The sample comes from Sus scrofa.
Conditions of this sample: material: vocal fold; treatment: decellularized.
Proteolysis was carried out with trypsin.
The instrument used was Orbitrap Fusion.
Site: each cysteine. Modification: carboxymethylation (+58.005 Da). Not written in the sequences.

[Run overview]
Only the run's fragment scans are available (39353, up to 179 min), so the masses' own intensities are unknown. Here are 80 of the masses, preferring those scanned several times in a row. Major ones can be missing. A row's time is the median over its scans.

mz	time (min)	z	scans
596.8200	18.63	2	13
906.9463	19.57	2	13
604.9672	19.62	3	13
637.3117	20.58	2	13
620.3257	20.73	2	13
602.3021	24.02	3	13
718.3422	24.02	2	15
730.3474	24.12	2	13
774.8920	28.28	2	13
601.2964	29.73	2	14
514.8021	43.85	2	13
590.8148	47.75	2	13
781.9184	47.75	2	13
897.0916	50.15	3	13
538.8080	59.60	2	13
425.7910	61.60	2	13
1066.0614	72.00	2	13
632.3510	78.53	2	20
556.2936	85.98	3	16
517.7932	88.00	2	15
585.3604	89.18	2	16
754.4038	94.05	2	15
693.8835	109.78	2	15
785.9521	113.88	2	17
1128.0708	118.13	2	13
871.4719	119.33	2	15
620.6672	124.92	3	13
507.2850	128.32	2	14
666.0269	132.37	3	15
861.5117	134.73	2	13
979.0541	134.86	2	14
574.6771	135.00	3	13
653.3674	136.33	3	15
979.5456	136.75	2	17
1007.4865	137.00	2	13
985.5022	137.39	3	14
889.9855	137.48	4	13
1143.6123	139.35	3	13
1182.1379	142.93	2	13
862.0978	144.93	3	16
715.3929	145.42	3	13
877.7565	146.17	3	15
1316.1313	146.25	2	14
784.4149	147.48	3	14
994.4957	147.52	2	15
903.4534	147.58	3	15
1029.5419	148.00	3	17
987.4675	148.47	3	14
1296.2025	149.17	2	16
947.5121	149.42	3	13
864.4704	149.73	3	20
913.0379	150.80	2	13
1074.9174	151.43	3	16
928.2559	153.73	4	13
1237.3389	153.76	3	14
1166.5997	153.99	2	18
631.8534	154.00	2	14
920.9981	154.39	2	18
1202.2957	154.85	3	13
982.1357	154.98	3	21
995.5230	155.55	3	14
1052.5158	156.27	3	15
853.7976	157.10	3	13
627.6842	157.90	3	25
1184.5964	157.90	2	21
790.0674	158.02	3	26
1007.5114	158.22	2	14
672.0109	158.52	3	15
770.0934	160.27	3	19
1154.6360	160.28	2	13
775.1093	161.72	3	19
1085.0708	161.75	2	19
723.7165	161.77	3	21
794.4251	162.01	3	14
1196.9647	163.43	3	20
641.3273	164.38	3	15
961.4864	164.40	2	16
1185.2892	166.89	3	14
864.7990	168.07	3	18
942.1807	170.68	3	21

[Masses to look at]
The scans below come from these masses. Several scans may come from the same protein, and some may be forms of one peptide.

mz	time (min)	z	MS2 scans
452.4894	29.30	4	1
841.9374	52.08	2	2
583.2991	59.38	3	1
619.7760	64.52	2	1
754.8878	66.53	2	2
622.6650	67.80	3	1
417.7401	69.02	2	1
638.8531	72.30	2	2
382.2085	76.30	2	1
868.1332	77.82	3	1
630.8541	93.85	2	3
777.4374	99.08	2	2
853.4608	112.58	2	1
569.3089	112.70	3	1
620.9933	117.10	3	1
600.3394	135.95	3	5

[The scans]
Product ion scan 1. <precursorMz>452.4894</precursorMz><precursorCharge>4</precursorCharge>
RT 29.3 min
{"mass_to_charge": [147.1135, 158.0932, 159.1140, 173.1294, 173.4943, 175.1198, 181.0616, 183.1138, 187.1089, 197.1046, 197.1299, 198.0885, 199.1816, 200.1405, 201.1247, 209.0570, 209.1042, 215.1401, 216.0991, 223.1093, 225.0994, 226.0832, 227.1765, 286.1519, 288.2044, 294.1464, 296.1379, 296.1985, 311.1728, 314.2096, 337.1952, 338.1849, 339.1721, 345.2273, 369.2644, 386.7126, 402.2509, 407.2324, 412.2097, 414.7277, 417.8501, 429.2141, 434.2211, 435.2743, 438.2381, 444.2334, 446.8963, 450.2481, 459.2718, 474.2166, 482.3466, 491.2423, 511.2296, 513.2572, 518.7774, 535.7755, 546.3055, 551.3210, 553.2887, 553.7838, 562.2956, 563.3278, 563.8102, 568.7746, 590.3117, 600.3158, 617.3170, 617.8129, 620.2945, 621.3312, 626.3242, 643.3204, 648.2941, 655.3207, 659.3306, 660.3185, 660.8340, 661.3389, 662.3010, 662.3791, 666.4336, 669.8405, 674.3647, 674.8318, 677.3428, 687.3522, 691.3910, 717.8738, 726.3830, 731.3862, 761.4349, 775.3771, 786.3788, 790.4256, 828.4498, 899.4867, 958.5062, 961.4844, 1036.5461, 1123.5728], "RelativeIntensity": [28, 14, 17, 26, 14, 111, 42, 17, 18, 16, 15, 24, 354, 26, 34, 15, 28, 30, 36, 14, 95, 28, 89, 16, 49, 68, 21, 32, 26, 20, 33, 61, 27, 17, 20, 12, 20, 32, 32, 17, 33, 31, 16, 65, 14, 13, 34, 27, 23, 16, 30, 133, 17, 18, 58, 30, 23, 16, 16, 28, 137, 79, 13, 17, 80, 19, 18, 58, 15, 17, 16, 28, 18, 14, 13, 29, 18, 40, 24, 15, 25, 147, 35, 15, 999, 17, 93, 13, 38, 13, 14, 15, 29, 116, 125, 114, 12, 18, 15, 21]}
Annotation:
175.1198	y(1) +R
288.2044	y(2) +L
435.2743	y(3) +F
563.3278	y(4) +Q
691.3910	y(5) +Q
828.4498	y(6) +H
414.7277	y(6)++
899.4867	y(7) +A
450.2481	y(7)++
1036.5461	y(8) +H
518.7774	y(8)++
1123.5728	y(9) +S
562.2956	y(9)++
626.3242	y(10)++ +Q
669.8405	y(11)++ +S
446.8963	y(11)+++
726.3830	y(12)++ +L
158.0932	y(1)-NH3
546.3055	y(4)-NH3
674.3647	y(5)-NH3
553.2887	y(9)-H2O++
553.7838	y(9)-NH3++
617.3170	y(10)-H2O++
617.8129	y(10)-NH3++
660.8340	y(11)-H2O++
717.8738	y(12)-NH3++
225.0994	b(2)-H2O
226.0832	b(2)-NH3
338.1849	b(3)-H2O
339.1721	b(3)-NH3
961.4844	b(9)-H2O
296.1379	int. SHA
296.1985	int. LLS-H2O
314.2096	int. LLS
Ranked matches:
1) QNLLSQSHAHQQFLR [secure]
Protein: Spectrin beta chain (A0A480YNX2)
Apparently also in the isolation window: RVIIPSHLAYGK, charge 3, m/z 451.94; its peaks: y(1) 147.1135, b(3) 369.2644, y(4) 438.2381, b(4) 482.3466, y(5) 551.3210, b(6) 666.4336

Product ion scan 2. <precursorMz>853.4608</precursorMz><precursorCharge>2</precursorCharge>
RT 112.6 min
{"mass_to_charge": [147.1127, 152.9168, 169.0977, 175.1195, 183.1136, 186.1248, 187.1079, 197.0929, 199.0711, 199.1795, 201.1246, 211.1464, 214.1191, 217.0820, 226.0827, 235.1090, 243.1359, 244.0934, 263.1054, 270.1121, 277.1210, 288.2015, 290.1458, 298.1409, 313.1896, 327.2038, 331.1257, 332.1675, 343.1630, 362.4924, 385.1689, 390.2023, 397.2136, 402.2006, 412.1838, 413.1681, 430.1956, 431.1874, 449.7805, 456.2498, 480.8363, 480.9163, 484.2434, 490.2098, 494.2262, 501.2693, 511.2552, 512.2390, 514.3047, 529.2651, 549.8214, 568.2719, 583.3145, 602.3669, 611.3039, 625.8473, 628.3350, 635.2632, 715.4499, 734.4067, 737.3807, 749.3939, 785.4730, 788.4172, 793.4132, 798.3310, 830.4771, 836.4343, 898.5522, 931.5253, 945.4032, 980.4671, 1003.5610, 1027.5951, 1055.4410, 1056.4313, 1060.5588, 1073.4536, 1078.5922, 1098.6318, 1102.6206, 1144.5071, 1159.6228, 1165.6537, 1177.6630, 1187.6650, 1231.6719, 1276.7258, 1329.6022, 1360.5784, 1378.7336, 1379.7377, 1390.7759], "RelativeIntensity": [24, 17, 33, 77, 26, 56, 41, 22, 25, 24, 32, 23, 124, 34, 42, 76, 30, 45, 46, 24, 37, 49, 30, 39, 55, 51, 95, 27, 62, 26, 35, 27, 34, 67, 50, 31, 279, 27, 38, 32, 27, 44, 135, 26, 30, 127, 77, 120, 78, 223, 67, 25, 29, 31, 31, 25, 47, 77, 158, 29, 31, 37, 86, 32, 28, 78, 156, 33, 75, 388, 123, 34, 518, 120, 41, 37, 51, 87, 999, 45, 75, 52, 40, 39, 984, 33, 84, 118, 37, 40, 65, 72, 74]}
Annotation:
175.1195	y(1) +R
288.2015	y(2) +L
602.3669	y(5) +NSI
715.4499	y(6) +I
830.4771	y(7) +D
931.5253	y(8) +T
1078.5922	y(9) +F
1177.6630	y(10) +V
1276.7258	y(11) +V
1390.7759	y(12) +N
187.1079	b(2) +VS
430.1956	b(4) +EN
529.2651	b(5) +V
628.3350	b(6) +V
169.0977	b(2)-H2O
298.1409	b(3)-H2O
412.1838	b(4)-H2O
413.1681	b(4)-NH3
511.2552	b(5)-H2O
512.2390	b(5)-NH3
611.3039	b(6)-NH3
402.2006	a(4)
501.2693	a(5)
183.1136	int. SI-H2O
186.1248	int. NV-CO
199.0711	int. SE-H2O
201.1246	int. SI
214.1191	int. NV
217.0820	int. SE
226.0827	int. EN-H2O
244.0934	int. EN
313.1896	int. NVV
331.1257	int. SEN
343.1630	int. ENV
Ranked matches:
1) VSENVVFTDINSILR [secure]
Protein: Bifunctional glutamate/proline--tRNA ligase (EPRS1, A0A8D1MZQ5)
Apparently also in the isolation window: RPLFTLGIEATSEAQFYTEDDR, charge 3, m/z 853.75; its peaks: y(2) 290.1458, y(5) 635.2632, b(7) 785.4730, y(6) 798.3310, b(8) 898.5522, y(7) 945.4032, b(9) 1027.5951, y(8) 1073.4536, b(10) 1098.6318, y(11) 1360.5784

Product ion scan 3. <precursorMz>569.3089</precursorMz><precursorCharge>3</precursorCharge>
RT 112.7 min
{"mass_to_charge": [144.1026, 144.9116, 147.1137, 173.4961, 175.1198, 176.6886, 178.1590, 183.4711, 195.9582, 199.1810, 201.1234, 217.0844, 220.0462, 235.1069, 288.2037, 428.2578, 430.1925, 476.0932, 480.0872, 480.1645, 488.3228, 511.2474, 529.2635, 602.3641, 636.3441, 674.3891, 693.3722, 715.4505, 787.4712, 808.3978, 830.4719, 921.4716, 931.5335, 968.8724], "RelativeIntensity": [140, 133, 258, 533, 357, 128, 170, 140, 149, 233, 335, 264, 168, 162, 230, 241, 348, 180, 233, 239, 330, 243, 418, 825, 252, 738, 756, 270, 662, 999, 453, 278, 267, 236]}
Same neutral mass as scan 2, at another charge and at about the same time. Shared peaks include scan 2's b(4), b(5), y(1), y(2), y(5), y(6), y(7) and y(8).
Annotation:
175.1198	y(1) +R
288.2037	y(2) +L
488.3228	y(4) +SI
602.3641	y(5) +N
715.4505	y(6) +I
830.4719	y(7) +D
931.5335	y(8) +T
430.1925	b(4)
529.2635	b(5) +V
511.2474	b(5)-H2O
Ranked matches:
1) VSENVVFTDINSILR [secure]
Protein: Bifunctional glutamate/proline--tRNA ligase (EPRS1, A0A8D1MZQ5)

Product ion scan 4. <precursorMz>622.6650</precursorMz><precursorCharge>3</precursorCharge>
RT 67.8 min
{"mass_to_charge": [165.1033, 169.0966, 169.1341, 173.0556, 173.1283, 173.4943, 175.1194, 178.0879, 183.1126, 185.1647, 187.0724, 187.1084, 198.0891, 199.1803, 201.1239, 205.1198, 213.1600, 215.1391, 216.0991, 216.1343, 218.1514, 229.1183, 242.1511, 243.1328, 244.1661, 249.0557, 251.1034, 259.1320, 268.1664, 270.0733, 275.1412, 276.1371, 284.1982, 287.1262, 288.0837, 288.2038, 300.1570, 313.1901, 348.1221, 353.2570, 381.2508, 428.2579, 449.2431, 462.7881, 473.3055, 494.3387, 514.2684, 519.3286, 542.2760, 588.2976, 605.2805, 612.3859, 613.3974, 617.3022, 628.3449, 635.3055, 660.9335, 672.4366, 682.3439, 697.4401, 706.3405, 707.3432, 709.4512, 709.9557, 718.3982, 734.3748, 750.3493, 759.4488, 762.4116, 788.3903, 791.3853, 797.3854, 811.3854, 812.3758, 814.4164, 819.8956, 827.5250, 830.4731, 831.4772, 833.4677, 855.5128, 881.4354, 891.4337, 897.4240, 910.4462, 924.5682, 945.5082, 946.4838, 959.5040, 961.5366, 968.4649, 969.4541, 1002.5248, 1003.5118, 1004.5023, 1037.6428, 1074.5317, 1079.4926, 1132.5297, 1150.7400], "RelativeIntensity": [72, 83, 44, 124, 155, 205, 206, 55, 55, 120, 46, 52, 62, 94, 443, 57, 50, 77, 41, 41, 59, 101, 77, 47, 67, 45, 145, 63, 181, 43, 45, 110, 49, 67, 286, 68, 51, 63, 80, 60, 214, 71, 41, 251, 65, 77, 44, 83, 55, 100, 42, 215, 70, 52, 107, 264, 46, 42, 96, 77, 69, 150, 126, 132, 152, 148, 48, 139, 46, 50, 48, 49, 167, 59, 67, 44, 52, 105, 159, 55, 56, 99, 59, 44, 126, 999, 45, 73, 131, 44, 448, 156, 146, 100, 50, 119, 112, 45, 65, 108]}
Annotation:
175.1194	y(1) +R
612.3859	y(5)
827.5250	y(7) +SK
924.5682	y(8) +P
462.7881	y(8)++
1037.6428	y(9) +I
519.3286	y(9)++
1150.7400	y(10) +L
660.9335	y(12)++ +AV
709.4512	y(13)++ +P
173.0556	b(2) +DG
288.0837	b(3) +D
270.0733	b(3)-H2O
268.1664	int. PAV
284.1982	int. AVL
313.1901	int. PSK
381.2508	int. PAVL
494.3387	int. PAVLI
709.9557	y(13)++ isotope
Ranked matches:
1) DGDCPAVLIPSKPLVQR [secure]
Protein: Choline transporter-like protein 2 (SLC44A2, F1S584)

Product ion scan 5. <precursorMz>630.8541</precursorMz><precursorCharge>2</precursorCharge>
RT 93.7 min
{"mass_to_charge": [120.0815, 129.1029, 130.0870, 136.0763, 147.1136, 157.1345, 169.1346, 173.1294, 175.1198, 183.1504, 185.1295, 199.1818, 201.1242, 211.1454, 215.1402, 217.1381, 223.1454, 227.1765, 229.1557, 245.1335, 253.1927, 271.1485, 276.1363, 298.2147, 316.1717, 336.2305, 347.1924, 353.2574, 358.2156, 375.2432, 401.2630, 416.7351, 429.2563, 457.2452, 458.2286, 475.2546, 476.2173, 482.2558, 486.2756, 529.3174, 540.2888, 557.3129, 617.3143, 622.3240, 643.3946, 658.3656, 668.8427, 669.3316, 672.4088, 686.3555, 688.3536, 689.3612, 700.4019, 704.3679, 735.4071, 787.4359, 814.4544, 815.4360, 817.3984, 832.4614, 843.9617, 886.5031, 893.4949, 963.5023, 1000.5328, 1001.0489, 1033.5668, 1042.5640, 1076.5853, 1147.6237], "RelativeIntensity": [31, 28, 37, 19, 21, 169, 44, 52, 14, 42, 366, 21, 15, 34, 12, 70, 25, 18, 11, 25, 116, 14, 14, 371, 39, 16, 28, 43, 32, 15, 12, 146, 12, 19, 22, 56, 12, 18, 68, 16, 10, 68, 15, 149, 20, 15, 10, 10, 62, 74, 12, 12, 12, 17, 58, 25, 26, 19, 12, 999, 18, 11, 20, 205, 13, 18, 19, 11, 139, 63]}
Annotation:
147.1136	y(1) +K
347.1924	y(3) +AE
475.2546	y(4) +Q
622.3240	y(5) +F
735.4071	y(6) +L
832.4614	y(7) +P
416.7351	y(7)++
963.5023	y(8) +M
482.2558	y(8)++
1076.5853	y(9) +L
1147.6237	y(10) +A
185.1295	b(2) +IA
298.2147	b(3) +L
429.2563	b(4) +M
129.1029	y(1)-H2O
130.0870	y(1)-NH3
457.2452	y(4)-H2O
458.2286	y(4)-NH3
814.4544	y(7)-H2O
815.4360	y(7)-NH3
157.1345	a(2)
401.2630	a(4)
183.1504	int. PL-CO
211.1454	int. PL
217.1381	int. LM-CO
245.1335	int. LM
276.1363	int. FQ
316.1717	int. ALM
358.2156	int. PLF
476.2173	int. FQAE
486.2756	int. PLFQ
557.3129	int. PLFQA
686.3555	int. PLFQAE
120.0815	imm. F
Ranked matches:
1) IALMPLFQAEK [secure]
Protein: NADH dehydrogenase [ubiquinone] 1 alpha subcomplex subunit 13 (A0A4X1U4M8)

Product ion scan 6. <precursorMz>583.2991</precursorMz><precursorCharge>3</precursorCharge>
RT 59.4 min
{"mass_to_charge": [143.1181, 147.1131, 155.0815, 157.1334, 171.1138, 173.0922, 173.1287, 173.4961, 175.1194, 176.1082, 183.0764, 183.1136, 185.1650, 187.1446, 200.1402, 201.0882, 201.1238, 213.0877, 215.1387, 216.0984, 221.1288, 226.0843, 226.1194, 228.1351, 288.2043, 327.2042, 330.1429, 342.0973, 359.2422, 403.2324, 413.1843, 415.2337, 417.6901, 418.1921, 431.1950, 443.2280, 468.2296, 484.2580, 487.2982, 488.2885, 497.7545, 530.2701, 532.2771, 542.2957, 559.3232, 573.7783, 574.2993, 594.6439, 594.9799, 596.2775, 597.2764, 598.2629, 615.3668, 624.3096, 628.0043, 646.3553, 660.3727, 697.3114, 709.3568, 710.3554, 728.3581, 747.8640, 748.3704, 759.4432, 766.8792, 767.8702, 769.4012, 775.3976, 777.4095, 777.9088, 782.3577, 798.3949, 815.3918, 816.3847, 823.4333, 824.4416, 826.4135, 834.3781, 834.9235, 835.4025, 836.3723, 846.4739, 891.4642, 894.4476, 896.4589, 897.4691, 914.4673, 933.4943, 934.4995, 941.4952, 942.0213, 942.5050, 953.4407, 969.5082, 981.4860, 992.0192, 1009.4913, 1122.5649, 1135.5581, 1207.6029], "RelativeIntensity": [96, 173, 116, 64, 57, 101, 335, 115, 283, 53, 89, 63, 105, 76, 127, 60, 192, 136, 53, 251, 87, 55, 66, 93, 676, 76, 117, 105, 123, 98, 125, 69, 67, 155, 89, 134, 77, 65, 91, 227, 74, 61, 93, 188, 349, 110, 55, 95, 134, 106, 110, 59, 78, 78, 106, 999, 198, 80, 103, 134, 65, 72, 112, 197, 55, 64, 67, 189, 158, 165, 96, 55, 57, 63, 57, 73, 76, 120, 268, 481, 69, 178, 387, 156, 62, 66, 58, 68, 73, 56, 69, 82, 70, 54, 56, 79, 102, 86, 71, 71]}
Annotation:
175.1194	y(1) +R
288.2043	y(2) +I
359.2422	y(3) +A
488.2885	y(4) +E
559.3232	y(5) +A
646.3553	y(6) +S
759.4432	y(7) +L
846.4739	y(8) +S
933.4943	y(9) +S
1135.5581	y(11) +DS
216.0984	b(2) +SQ
330.1429	b(3) +N
443.2280	b(4) +I
542.2957	b(5) +V
728.3581	b(7) +AD
815.3918	b(8) +S
710.3554	b(7)-H2O
415.2337	a(4)
327.2042	int. NIV
934.4995	y(9) isotope
Ranked matches:
1) SQNIVADSSSLSAEAIR [secure]
Protein: Spectrin beta chain (A0A480YNX2)

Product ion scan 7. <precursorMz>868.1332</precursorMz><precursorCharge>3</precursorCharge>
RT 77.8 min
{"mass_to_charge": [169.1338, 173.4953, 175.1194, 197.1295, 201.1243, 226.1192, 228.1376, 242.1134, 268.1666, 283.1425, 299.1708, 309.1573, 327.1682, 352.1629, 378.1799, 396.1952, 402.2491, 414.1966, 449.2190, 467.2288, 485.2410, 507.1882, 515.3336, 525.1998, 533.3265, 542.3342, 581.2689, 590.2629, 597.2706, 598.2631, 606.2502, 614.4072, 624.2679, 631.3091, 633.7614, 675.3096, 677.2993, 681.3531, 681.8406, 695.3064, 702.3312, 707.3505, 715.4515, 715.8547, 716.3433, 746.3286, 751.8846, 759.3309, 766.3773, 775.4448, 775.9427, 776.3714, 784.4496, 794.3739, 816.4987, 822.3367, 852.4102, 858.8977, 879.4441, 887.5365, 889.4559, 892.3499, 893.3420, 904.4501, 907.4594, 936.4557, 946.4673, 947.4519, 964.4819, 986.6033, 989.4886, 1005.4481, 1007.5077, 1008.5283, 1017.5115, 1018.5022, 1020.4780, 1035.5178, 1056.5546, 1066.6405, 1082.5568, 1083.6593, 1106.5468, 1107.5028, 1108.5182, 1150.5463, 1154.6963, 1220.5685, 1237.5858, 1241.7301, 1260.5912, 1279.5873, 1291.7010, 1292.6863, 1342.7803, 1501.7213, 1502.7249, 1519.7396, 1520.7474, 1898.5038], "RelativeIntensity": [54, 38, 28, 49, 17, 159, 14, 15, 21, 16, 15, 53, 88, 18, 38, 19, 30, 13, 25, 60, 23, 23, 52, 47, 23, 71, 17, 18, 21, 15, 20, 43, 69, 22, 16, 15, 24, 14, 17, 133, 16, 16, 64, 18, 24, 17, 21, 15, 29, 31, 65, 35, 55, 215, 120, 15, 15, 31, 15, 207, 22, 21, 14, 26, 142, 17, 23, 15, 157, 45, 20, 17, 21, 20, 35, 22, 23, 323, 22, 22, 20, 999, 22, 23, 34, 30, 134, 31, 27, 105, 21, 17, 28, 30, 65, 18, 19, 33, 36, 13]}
Annotation:
175.1194	y(1) +R
402.2491	y(3) +NI
515.3336	y(4) +I
614.4072	y(5) +V
715.4515	y(6) +T
816.4987	y(7) +T
887.5365	y(8) +A
986.6033	y(9) +V
1083.6593	y(10) +P
542.3342	y(10)++
1154.6963	y(11) +A
1241.7301	y(12) +S
1342.7803	y(13) +T
784.4496	y(15)++ +PQ
525.1998	b(4)
624.2679	b(5) +V
695.3064	b(6) +A
794.3739	b(7) +V
907.4594	b(8) +L
964.4819	b(9) +G
1035.5178	b(10) +A
1519.7396	b(15)
1066.6405	y(10)-NH3
533.3265	y(10)-H2O++
775.4448	y(15)-H2O++
775.9427	y(15)-NH3++
507.1882	b(4)-H2O
606.2502	b(5)-H2O
677.2993	b(6)-H2O
889.4559	b(8)-H2O
946.4673	b(9)-H2O
1017.5115	b(10)-H2O
715.8547	b(14)-H2O++
716.3433	b(14)-NH3++
1502.7249	b(15)-NH3
766.3773	a(7)
169.1338	int. PV-CO
197.1295	int. PV
201.1243	int. TV
226.1192	int. PQ
228.1376	int. IN
268.1666	int. APV
309.1573	int. PQT-H2O
327.1682	int. PQT
485.2410	int. PQTSA
1520.7474	b(15) isotope
Ranked matches:
1) EEHEVAVLGAPQTSAPVATTVINIR [secure]
Protein: Interferon-induced transmembrane protein 3 (A0A8D1DWJ1)

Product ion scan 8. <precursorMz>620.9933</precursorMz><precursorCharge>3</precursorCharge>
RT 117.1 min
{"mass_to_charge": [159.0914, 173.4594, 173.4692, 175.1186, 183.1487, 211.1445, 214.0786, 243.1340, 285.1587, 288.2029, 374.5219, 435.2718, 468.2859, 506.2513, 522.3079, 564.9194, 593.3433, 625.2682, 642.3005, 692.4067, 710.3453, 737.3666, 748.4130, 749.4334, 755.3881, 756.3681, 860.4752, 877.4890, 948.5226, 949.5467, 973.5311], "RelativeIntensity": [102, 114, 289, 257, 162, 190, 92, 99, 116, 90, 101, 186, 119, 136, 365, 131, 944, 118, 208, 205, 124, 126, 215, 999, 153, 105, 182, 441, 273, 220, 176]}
Annotation:
175.1186	y(1) +R
288.2029	y(2) +L
435.2718	y(3) +F
522.3079	y(4) +S
593.3433	y(5) +A
692.4067	y(6) +V
749.4334	y(7) +G
877.4890	y(8) +Q
948.5226	y(9) +A
468.2859	b(5)
860.4752	y(8)-NH3
183.1487	int. PL-CO
211.1445	int. PL
Ranked matches:
1) GTPLVCNGLAQGVASFLR [secure]
Protein: Azurocidin (AZU1, P80015)

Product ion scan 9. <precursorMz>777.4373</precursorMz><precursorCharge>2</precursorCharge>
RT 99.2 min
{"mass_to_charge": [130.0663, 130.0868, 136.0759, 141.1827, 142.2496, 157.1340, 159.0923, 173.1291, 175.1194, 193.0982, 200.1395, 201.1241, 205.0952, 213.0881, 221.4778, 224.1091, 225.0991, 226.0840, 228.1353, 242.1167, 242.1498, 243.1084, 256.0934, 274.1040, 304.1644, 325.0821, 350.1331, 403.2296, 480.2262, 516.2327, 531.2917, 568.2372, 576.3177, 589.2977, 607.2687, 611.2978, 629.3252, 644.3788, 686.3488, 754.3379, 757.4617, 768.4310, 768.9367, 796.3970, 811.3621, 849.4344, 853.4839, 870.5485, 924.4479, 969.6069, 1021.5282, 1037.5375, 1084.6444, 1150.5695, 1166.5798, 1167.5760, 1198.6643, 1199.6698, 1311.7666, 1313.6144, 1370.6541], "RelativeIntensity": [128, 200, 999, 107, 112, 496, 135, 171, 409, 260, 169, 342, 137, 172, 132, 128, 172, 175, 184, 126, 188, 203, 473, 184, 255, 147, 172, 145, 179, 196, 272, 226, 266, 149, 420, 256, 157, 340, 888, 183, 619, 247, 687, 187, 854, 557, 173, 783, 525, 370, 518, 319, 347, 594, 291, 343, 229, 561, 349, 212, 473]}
Annotation:
175.1194	y(1) +R
403.2296	y(3) +LD
531.2917	y(4) +Q
644.3788	y(5) +L
757.4617	y(6) +L
870.5485	y(7) +L
969.6069	y(8) +V
1084.6444	y(9) +D
1198.6643	y(10) +N
1311.7666	y(11) +L
243.1084	b(2) +QN
225.0991	b(2)-H2O
226.0840	b(2)-NH3
568.2372	b(5)-NH3
768.4310	precursor-H2O++
768.9367	precursor-NH3++
Ranked matches:
1) QNLNDVLLLQLDR [secure]
Protein: Azurocidin (AZU1, P80015)

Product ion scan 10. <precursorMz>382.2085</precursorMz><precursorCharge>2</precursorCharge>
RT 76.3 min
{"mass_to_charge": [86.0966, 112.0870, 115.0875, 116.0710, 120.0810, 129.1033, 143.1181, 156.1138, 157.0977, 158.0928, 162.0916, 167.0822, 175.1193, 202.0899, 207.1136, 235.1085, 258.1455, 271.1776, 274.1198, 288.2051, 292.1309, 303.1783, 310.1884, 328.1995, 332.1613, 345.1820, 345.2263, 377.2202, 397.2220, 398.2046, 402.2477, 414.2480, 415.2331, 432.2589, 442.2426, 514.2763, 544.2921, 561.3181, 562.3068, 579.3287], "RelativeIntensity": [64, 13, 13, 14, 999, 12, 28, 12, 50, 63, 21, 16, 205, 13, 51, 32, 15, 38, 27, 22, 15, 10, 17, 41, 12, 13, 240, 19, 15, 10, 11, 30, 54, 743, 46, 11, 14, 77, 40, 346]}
Annotation:
175.1193	y(1) +R
345.2263	y(3) +LG
432.2589	y(4) +S
579.3287	y(5) +F
332.1613	b(3) +SPF
158.0928	y(1)-NH3
328.1995	y(3)-NH3
414.2480	y(4)-H2O
415.2331	y(4)-NH3
561.3181	y(5)-H2O
562.3068	y(5)-NH3
167.0822	b(2)-H2O
157.0977	a(2)
207.1136	int. FS-CO
235.1085	int. FS
258.1455	int. SLG
86.0966	imm. L/I
112.0870	imm. R-NH3
120.0810	imm. F
Ranked matches:
1) SPFSLGR [favoured]
2) SPFSGLR [outside chance]
The order of two neighbouring residues is in doubt.
Protein: Glycogen [starch] synthase (GYS2, A0A287B5W1), if the peptide is right

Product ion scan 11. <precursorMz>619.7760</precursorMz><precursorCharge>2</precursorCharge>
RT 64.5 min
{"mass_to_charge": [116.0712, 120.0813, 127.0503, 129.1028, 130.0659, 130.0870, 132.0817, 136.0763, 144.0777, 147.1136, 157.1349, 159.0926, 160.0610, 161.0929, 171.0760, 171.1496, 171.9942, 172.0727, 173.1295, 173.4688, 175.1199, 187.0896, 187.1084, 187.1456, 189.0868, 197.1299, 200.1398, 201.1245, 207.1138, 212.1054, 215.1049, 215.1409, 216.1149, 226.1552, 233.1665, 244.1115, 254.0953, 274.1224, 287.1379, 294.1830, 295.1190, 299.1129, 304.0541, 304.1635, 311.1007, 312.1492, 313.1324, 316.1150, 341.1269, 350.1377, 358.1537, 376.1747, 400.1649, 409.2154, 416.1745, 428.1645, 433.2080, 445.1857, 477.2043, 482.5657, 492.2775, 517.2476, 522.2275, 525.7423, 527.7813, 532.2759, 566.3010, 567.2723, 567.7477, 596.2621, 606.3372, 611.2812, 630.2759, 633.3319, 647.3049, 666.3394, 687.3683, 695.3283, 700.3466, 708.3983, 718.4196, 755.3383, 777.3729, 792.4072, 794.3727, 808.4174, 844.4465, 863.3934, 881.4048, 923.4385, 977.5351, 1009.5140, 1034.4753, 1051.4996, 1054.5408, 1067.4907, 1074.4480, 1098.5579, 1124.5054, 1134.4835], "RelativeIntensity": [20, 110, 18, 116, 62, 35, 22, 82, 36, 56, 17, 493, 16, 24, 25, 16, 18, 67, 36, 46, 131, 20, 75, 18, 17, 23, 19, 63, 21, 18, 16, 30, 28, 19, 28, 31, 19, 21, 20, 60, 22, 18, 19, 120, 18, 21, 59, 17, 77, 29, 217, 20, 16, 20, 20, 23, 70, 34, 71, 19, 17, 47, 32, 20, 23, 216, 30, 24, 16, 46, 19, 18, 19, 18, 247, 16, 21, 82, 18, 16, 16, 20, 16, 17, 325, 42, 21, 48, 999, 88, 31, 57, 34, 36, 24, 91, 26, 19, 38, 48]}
Annotation:
175.1199	y(1) +R
304.1635	y(2) +E
433.2080	y(3) +E
532.2759	y(4) +V
647.3049	y(5) +D
794.3727	y(6) +F
881.4048	y(7) +S
1067.4907	y(8) +W
1124.5054	y(9) +G
172.0727	b(2) +NG
358.1537	b(3) +W
445.1857	b(4) +S
287.1379	y(2)-NH3
630.2759	y(5)-NH3
863.3934	y(7)-H2O
341.1269	b(3)-NH3
144.0777	a(2)
187.1084	int. DV-CO
215.1049	int. DV
216.1149	int. GW-CO
244.1115	int. GW
274.1224	int. WS
350.1377	int. SFD
120.0813	imm. F
159.0926	imm. W
Ranked matches:
1) NGWSFDVEER [secure]
Protein: NADH dehydrogenase [ubiquinone] iron-sulfur protein 4, mitochondrial (G8IFA6)

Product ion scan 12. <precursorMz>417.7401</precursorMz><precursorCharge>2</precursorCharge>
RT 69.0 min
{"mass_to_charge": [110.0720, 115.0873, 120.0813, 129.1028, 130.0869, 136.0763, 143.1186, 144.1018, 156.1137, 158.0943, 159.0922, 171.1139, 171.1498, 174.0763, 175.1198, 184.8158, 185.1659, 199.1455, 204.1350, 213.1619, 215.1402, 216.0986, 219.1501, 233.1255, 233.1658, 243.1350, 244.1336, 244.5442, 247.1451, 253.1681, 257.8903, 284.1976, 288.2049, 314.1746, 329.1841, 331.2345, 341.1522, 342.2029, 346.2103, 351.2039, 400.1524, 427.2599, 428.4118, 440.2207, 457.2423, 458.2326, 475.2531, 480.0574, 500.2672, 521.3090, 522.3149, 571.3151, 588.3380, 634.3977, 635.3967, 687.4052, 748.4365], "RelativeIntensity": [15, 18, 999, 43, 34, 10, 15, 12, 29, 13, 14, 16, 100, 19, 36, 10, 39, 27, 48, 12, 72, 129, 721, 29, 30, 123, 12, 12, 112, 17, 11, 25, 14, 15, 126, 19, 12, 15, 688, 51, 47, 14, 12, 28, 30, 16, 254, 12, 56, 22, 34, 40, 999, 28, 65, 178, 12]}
Annotation:
346.2103	y(3) +AQK
475.2531	y(4) +E
588.3380	y(5) +L
247.1451	b(2) +VF
129.1028	y(1)-H2O
130.0869	y(1)-NH3
329.1841	y(3)-NH3
457.2423	y(4)-H2O
458.2326	y(4)-NH3
571.3151	y(5)-NH3
219.1501	a(2)
215.1402	int. LE-CO
243.1350	int. LE
120.0813	imm. F
Ranked matches:
1) VFLEAQK [favoured]
Protein: ITPR interacting domain containing 1 (ITPRID1, A0A8D1SX34), if the peptide is right

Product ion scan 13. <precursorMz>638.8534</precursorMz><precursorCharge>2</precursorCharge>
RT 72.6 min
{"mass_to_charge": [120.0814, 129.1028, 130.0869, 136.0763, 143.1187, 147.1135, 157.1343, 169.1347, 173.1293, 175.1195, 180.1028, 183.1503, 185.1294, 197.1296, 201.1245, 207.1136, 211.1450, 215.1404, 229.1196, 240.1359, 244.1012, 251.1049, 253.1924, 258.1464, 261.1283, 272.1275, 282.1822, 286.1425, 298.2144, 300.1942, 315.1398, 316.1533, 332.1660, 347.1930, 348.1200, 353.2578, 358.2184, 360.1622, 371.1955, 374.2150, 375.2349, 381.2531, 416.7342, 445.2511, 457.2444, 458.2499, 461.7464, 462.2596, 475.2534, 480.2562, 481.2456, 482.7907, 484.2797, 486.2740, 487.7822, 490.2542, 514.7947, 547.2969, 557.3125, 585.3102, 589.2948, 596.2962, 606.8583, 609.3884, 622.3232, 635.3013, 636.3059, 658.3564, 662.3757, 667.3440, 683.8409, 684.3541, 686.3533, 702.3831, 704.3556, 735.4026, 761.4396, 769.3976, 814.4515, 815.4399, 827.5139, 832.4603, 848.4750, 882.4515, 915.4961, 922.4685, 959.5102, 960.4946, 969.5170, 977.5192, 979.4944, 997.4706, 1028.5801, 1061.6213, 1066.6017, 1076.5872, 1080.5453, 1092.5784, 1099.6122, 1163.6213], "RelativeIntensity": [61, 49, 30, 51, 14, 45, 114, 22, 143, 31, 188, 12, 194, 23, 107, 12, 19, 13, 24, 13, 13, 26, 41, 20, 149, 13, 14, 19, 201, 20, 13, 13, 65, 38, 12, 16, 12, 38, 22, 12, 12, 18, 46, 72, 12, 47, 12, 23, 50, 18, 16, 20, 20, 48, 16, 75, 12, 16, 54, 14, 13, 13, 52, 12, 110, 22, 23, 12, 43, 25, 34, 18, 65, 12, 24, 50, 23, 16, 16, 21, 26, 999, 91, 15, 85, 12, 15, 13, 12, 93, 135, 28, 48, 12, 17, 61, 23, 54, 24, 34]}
Annotation: no ion series assigned
Ranked matches: no confident match

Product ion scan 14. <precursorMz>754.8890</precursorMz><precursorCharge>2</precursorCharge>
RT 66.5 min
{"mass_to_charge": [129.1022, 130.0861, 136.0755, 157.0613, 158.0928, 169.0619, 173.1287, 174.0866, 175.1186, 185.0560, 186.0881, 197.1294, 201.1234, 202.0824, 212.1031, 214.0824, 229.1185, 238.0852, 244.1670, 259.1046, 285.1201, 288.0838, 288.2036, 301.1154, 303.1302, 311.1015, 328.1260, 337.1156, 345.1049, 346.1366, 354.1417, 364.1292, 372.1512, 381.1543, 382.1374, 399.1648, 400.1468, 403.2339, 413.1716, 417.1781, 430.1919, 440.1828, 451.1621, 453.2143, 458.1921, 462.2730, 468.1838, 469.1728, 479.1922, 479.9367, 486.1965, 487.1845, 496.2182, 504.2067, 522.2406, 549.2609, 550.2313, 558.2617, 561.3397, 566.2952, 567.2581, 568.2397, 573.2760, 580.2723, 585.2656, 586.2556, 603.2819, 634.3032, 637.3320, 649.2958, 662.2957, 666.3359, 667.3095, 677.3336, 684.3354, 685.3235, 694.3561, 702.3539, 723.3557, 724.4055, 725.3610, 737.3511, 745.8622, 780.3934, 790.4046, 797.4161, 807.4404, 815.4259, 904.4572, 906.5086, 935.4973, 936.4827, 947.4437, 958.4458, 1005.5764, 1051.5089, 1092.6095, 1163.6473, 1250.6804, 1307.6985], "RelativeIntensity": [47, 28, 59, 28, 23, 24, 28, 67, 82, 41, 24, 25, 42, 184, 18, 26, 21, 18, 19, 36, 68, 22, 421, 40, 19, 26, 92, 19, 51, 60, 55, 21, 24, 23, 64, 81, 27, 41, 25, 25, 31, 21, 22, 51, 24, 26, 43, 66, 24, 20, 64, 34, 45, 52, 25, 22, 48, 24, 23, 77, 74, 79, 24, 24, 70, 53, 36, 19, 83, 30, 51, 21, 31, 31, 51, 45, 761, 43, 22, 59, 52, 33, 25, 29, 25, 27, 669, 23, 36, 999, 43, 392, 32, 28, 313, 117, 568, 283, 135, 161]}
Annotation:
175.1186	y(1) +R
288.2036	y(2) +L
403.2339	y(3) +D
566.2952	y(4) +Y
637.3320	y(5) +A
694.3561	y(6) +G
807.4404	y(7) +L
906.5086	y(8) +V
1005.5764	y(9) +V
1092.6095	y(10) +S
1163.6473	y(11) +A
1250.6804	y(12) +S
1307.6985	y(13) +G
202.0824	b(2) +NS
259.1046	b(3) +G
346.1366	b(4) +S
417.1781	b(5) +A
504.2067	b(6) +S
603.2819	b(7) +V
815.4259	b(9) +VL
158.0928	y(1)-NH3
677.3336	y(6)-NH3
790.4046	y(7)-NH3
185.0560	b(2)-NH3
328.1260	b(4)-H2O
399.1648	b(5)-H2O
400.1468	b(5)-NH3
486.1965	b(6)-H2O
487.1845	b(6)-NH3
585.2656	b(7)-H2O
586.2556	b(7)-NH3
684.3354	b(8)-H2O
685.3235	b(8)-NH3
797.4161	b(9)-H2O
174.0866	a(2)
201.1234	int. DL-CO
229.1185	int. DL
303.1302	int. SGSA
136.0755	imm. Y
Ranked matches:
1) NSGSASVVLGAYDLR [secure]
Protein: Azurocidin (AZU1, P80015)

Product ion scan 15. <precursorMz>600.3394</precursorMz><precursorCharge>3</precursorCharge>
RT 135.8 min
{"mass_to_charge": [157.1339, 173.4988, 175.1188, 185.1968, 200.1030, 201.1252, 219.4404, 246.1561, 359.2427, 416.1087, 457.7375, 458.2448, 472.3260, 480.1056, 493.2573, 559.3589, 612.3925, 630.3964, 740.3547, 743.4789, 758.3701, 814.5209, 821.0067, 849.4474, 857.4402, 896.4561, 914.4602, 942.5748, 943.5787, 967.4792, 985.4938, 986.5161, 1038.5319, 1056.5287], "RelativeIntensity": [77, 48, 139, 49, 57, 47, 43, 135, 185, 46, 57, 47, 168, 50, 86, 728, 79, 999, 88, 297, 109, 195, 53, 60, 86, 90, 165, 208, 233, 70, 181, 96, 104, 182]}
Annotation:
175.1188	y(1) +R
246.1561	y(2) +A
359.2427	y(3) +L
472.3260	y(4) +L
559.3589	y(5) +S
630.3964	y(6) +A
743.4789	y(7) +L
814.5209	y(8) +A
942.5748	y(10) +GA
758.3701	b(8)
857.4402	b(9) +V
914.4602	b(10) +G
985.4938	b(11) +A
1056.5287	b(12) +A
612.3925	y(6)-H2O
740.3547	b(8)-H2O
896.4561	b(10)-H2O
967.4792	b(11)-H2O
1038.5319	b(12)-H2O
200.1030	int. AQ
201.1252	int. SL
943.5787	y(10) isotope
Ranked matches:
1) AGSLTAQEVGAALASLLAR [secure]
Protein: Plectin isoform X1-like (A0A480PNR4)

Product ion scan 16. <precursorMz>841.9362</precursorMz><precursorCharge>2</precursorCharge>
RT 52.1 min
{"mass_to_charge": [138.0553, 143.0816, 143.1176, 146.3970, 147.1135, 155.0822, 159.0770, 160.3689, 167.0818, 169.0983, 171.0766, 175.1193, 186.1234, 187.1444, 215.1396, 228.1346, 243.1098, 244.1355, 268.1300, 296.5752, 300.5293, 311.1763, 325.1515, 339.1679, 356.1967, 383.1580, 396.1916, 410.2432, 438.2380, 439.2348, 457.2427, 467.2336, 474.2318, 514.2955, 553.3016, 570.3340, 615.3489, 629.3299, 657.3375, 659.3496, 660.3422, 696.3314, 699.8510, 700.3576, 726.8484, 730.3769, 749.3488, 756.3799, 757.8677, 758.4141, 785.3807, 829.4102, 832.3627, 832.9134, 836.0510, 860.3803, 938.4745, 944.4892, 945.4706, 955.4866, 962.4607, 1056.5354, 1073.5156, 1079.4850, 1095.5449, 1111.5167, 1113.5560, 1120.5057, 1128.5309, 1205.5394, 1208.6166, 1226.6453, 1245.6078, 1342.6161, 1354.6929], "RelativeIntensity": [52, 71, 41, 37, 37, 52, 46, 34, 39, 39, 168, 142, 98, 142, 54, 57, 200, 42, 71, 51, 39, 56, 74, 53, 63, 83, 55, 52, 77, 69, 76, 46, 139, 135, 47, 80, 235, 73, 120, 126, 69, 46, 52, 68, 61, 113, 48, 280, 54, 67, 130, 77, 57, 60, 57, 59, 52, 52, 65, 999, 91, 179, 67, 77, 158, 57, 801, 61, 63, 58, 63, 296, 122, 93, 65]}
Annotation:
175.1193	y(1) +R
514.2955	y(4) +PEL
615.3489	y(5) +T
730.3769	y(6) +D
955.4866	y(8) +PQ
1056.5354	y(9) +T
1113.5560	y(10) +G
1226.6453	y(11) +L
1354.6929	y(12) +Q
215.1396	b(2) +TL
457.2427	b(4) +NQ
1095.5449	y(10)-H2O
311.1763	b(3)-H2O
439.2348	b(4)-H2O
553.3016	b(5)-NH3
187.1444	a(2)
159.0770	int. GT
228.1346	int. LN
243.1098	int. NQ
356.1967	int. LNQ
Ranked matches:
1) TLNQLGTPQDTPELR [secure]
Protein: Syntaxin-7 (STX7, A0A5G2R847)

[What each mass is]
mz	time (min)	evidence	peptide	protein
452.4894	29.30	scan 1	QNLLSQSHAHQQFLR	Spectrin beta chain (A0A480YNX2)
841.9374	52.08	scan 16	TLNQLGTPQDTPELR	STX7
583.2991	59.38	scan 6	SQNIVADSSSLSAEAIR	Spectrin beta chain (A0A480YNX2)
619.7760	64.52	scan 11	NGWSFDVEER	NADH dehydrogenase [ubiquinone] iron-sulfur protein 4, mitochondrial (G8IFA6)
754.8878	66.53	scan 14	NSGSASVVLGAYDLR	AZU1
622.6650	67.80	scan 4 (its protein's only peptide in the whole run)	DGDCPAVLIPSKPLVQR	SLC44A2 (rests on one peptide)
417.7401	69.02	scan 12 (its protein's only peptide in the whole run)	VFLEAQK (uncertain)	ITPRID1, if the peptide is right (rests on one peptide)
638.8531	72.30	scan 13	unknown	-
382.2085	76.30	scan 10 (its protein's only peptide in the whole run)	SPFSLGR (uncertain)	GYS2, if the peptide is right (rests on one peptide)
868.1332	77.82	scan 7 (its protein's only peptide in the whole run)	EEHEVAVLGAPQTSAPVATTVINIR	Interferon-induced transmembrane protein 3 (A0A8D1DWJ1) (rests on one peptide)
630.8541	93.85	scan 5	IALMPLFQAEK	NADH dehydrogenase [ubiquinone] 1 alpha subcomplex subunit 13 (A0A4X1U4M8)
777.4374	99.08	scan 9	QNLNDVLLLQLDR	AZU1
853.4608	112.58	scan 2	VSENVVFTDINSILR	EPRS1
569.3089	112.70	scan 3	VSENVVFTDINSILR	EPRS1
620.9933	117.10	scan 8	GTPLVCNGLAQGVASFLR	AZU1
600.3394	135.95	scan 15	AGSLTAQEVGAALASLLAR	Plectin isoform X1-like (A0A480PNR4)

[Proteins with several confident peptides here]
- Scans 1 and 6: 2 peptides of Spectrin beta chain (A0A480YNX2). These scans cover residues 1171-1185 and 1557-1573 of its 2373 residues.
- Scans 8, 9 and 14: 3 peptides of Azurocidin (AZU1, P80015). These scans cover residues 73-87, 110-122 and 200-217 of its 246 residues.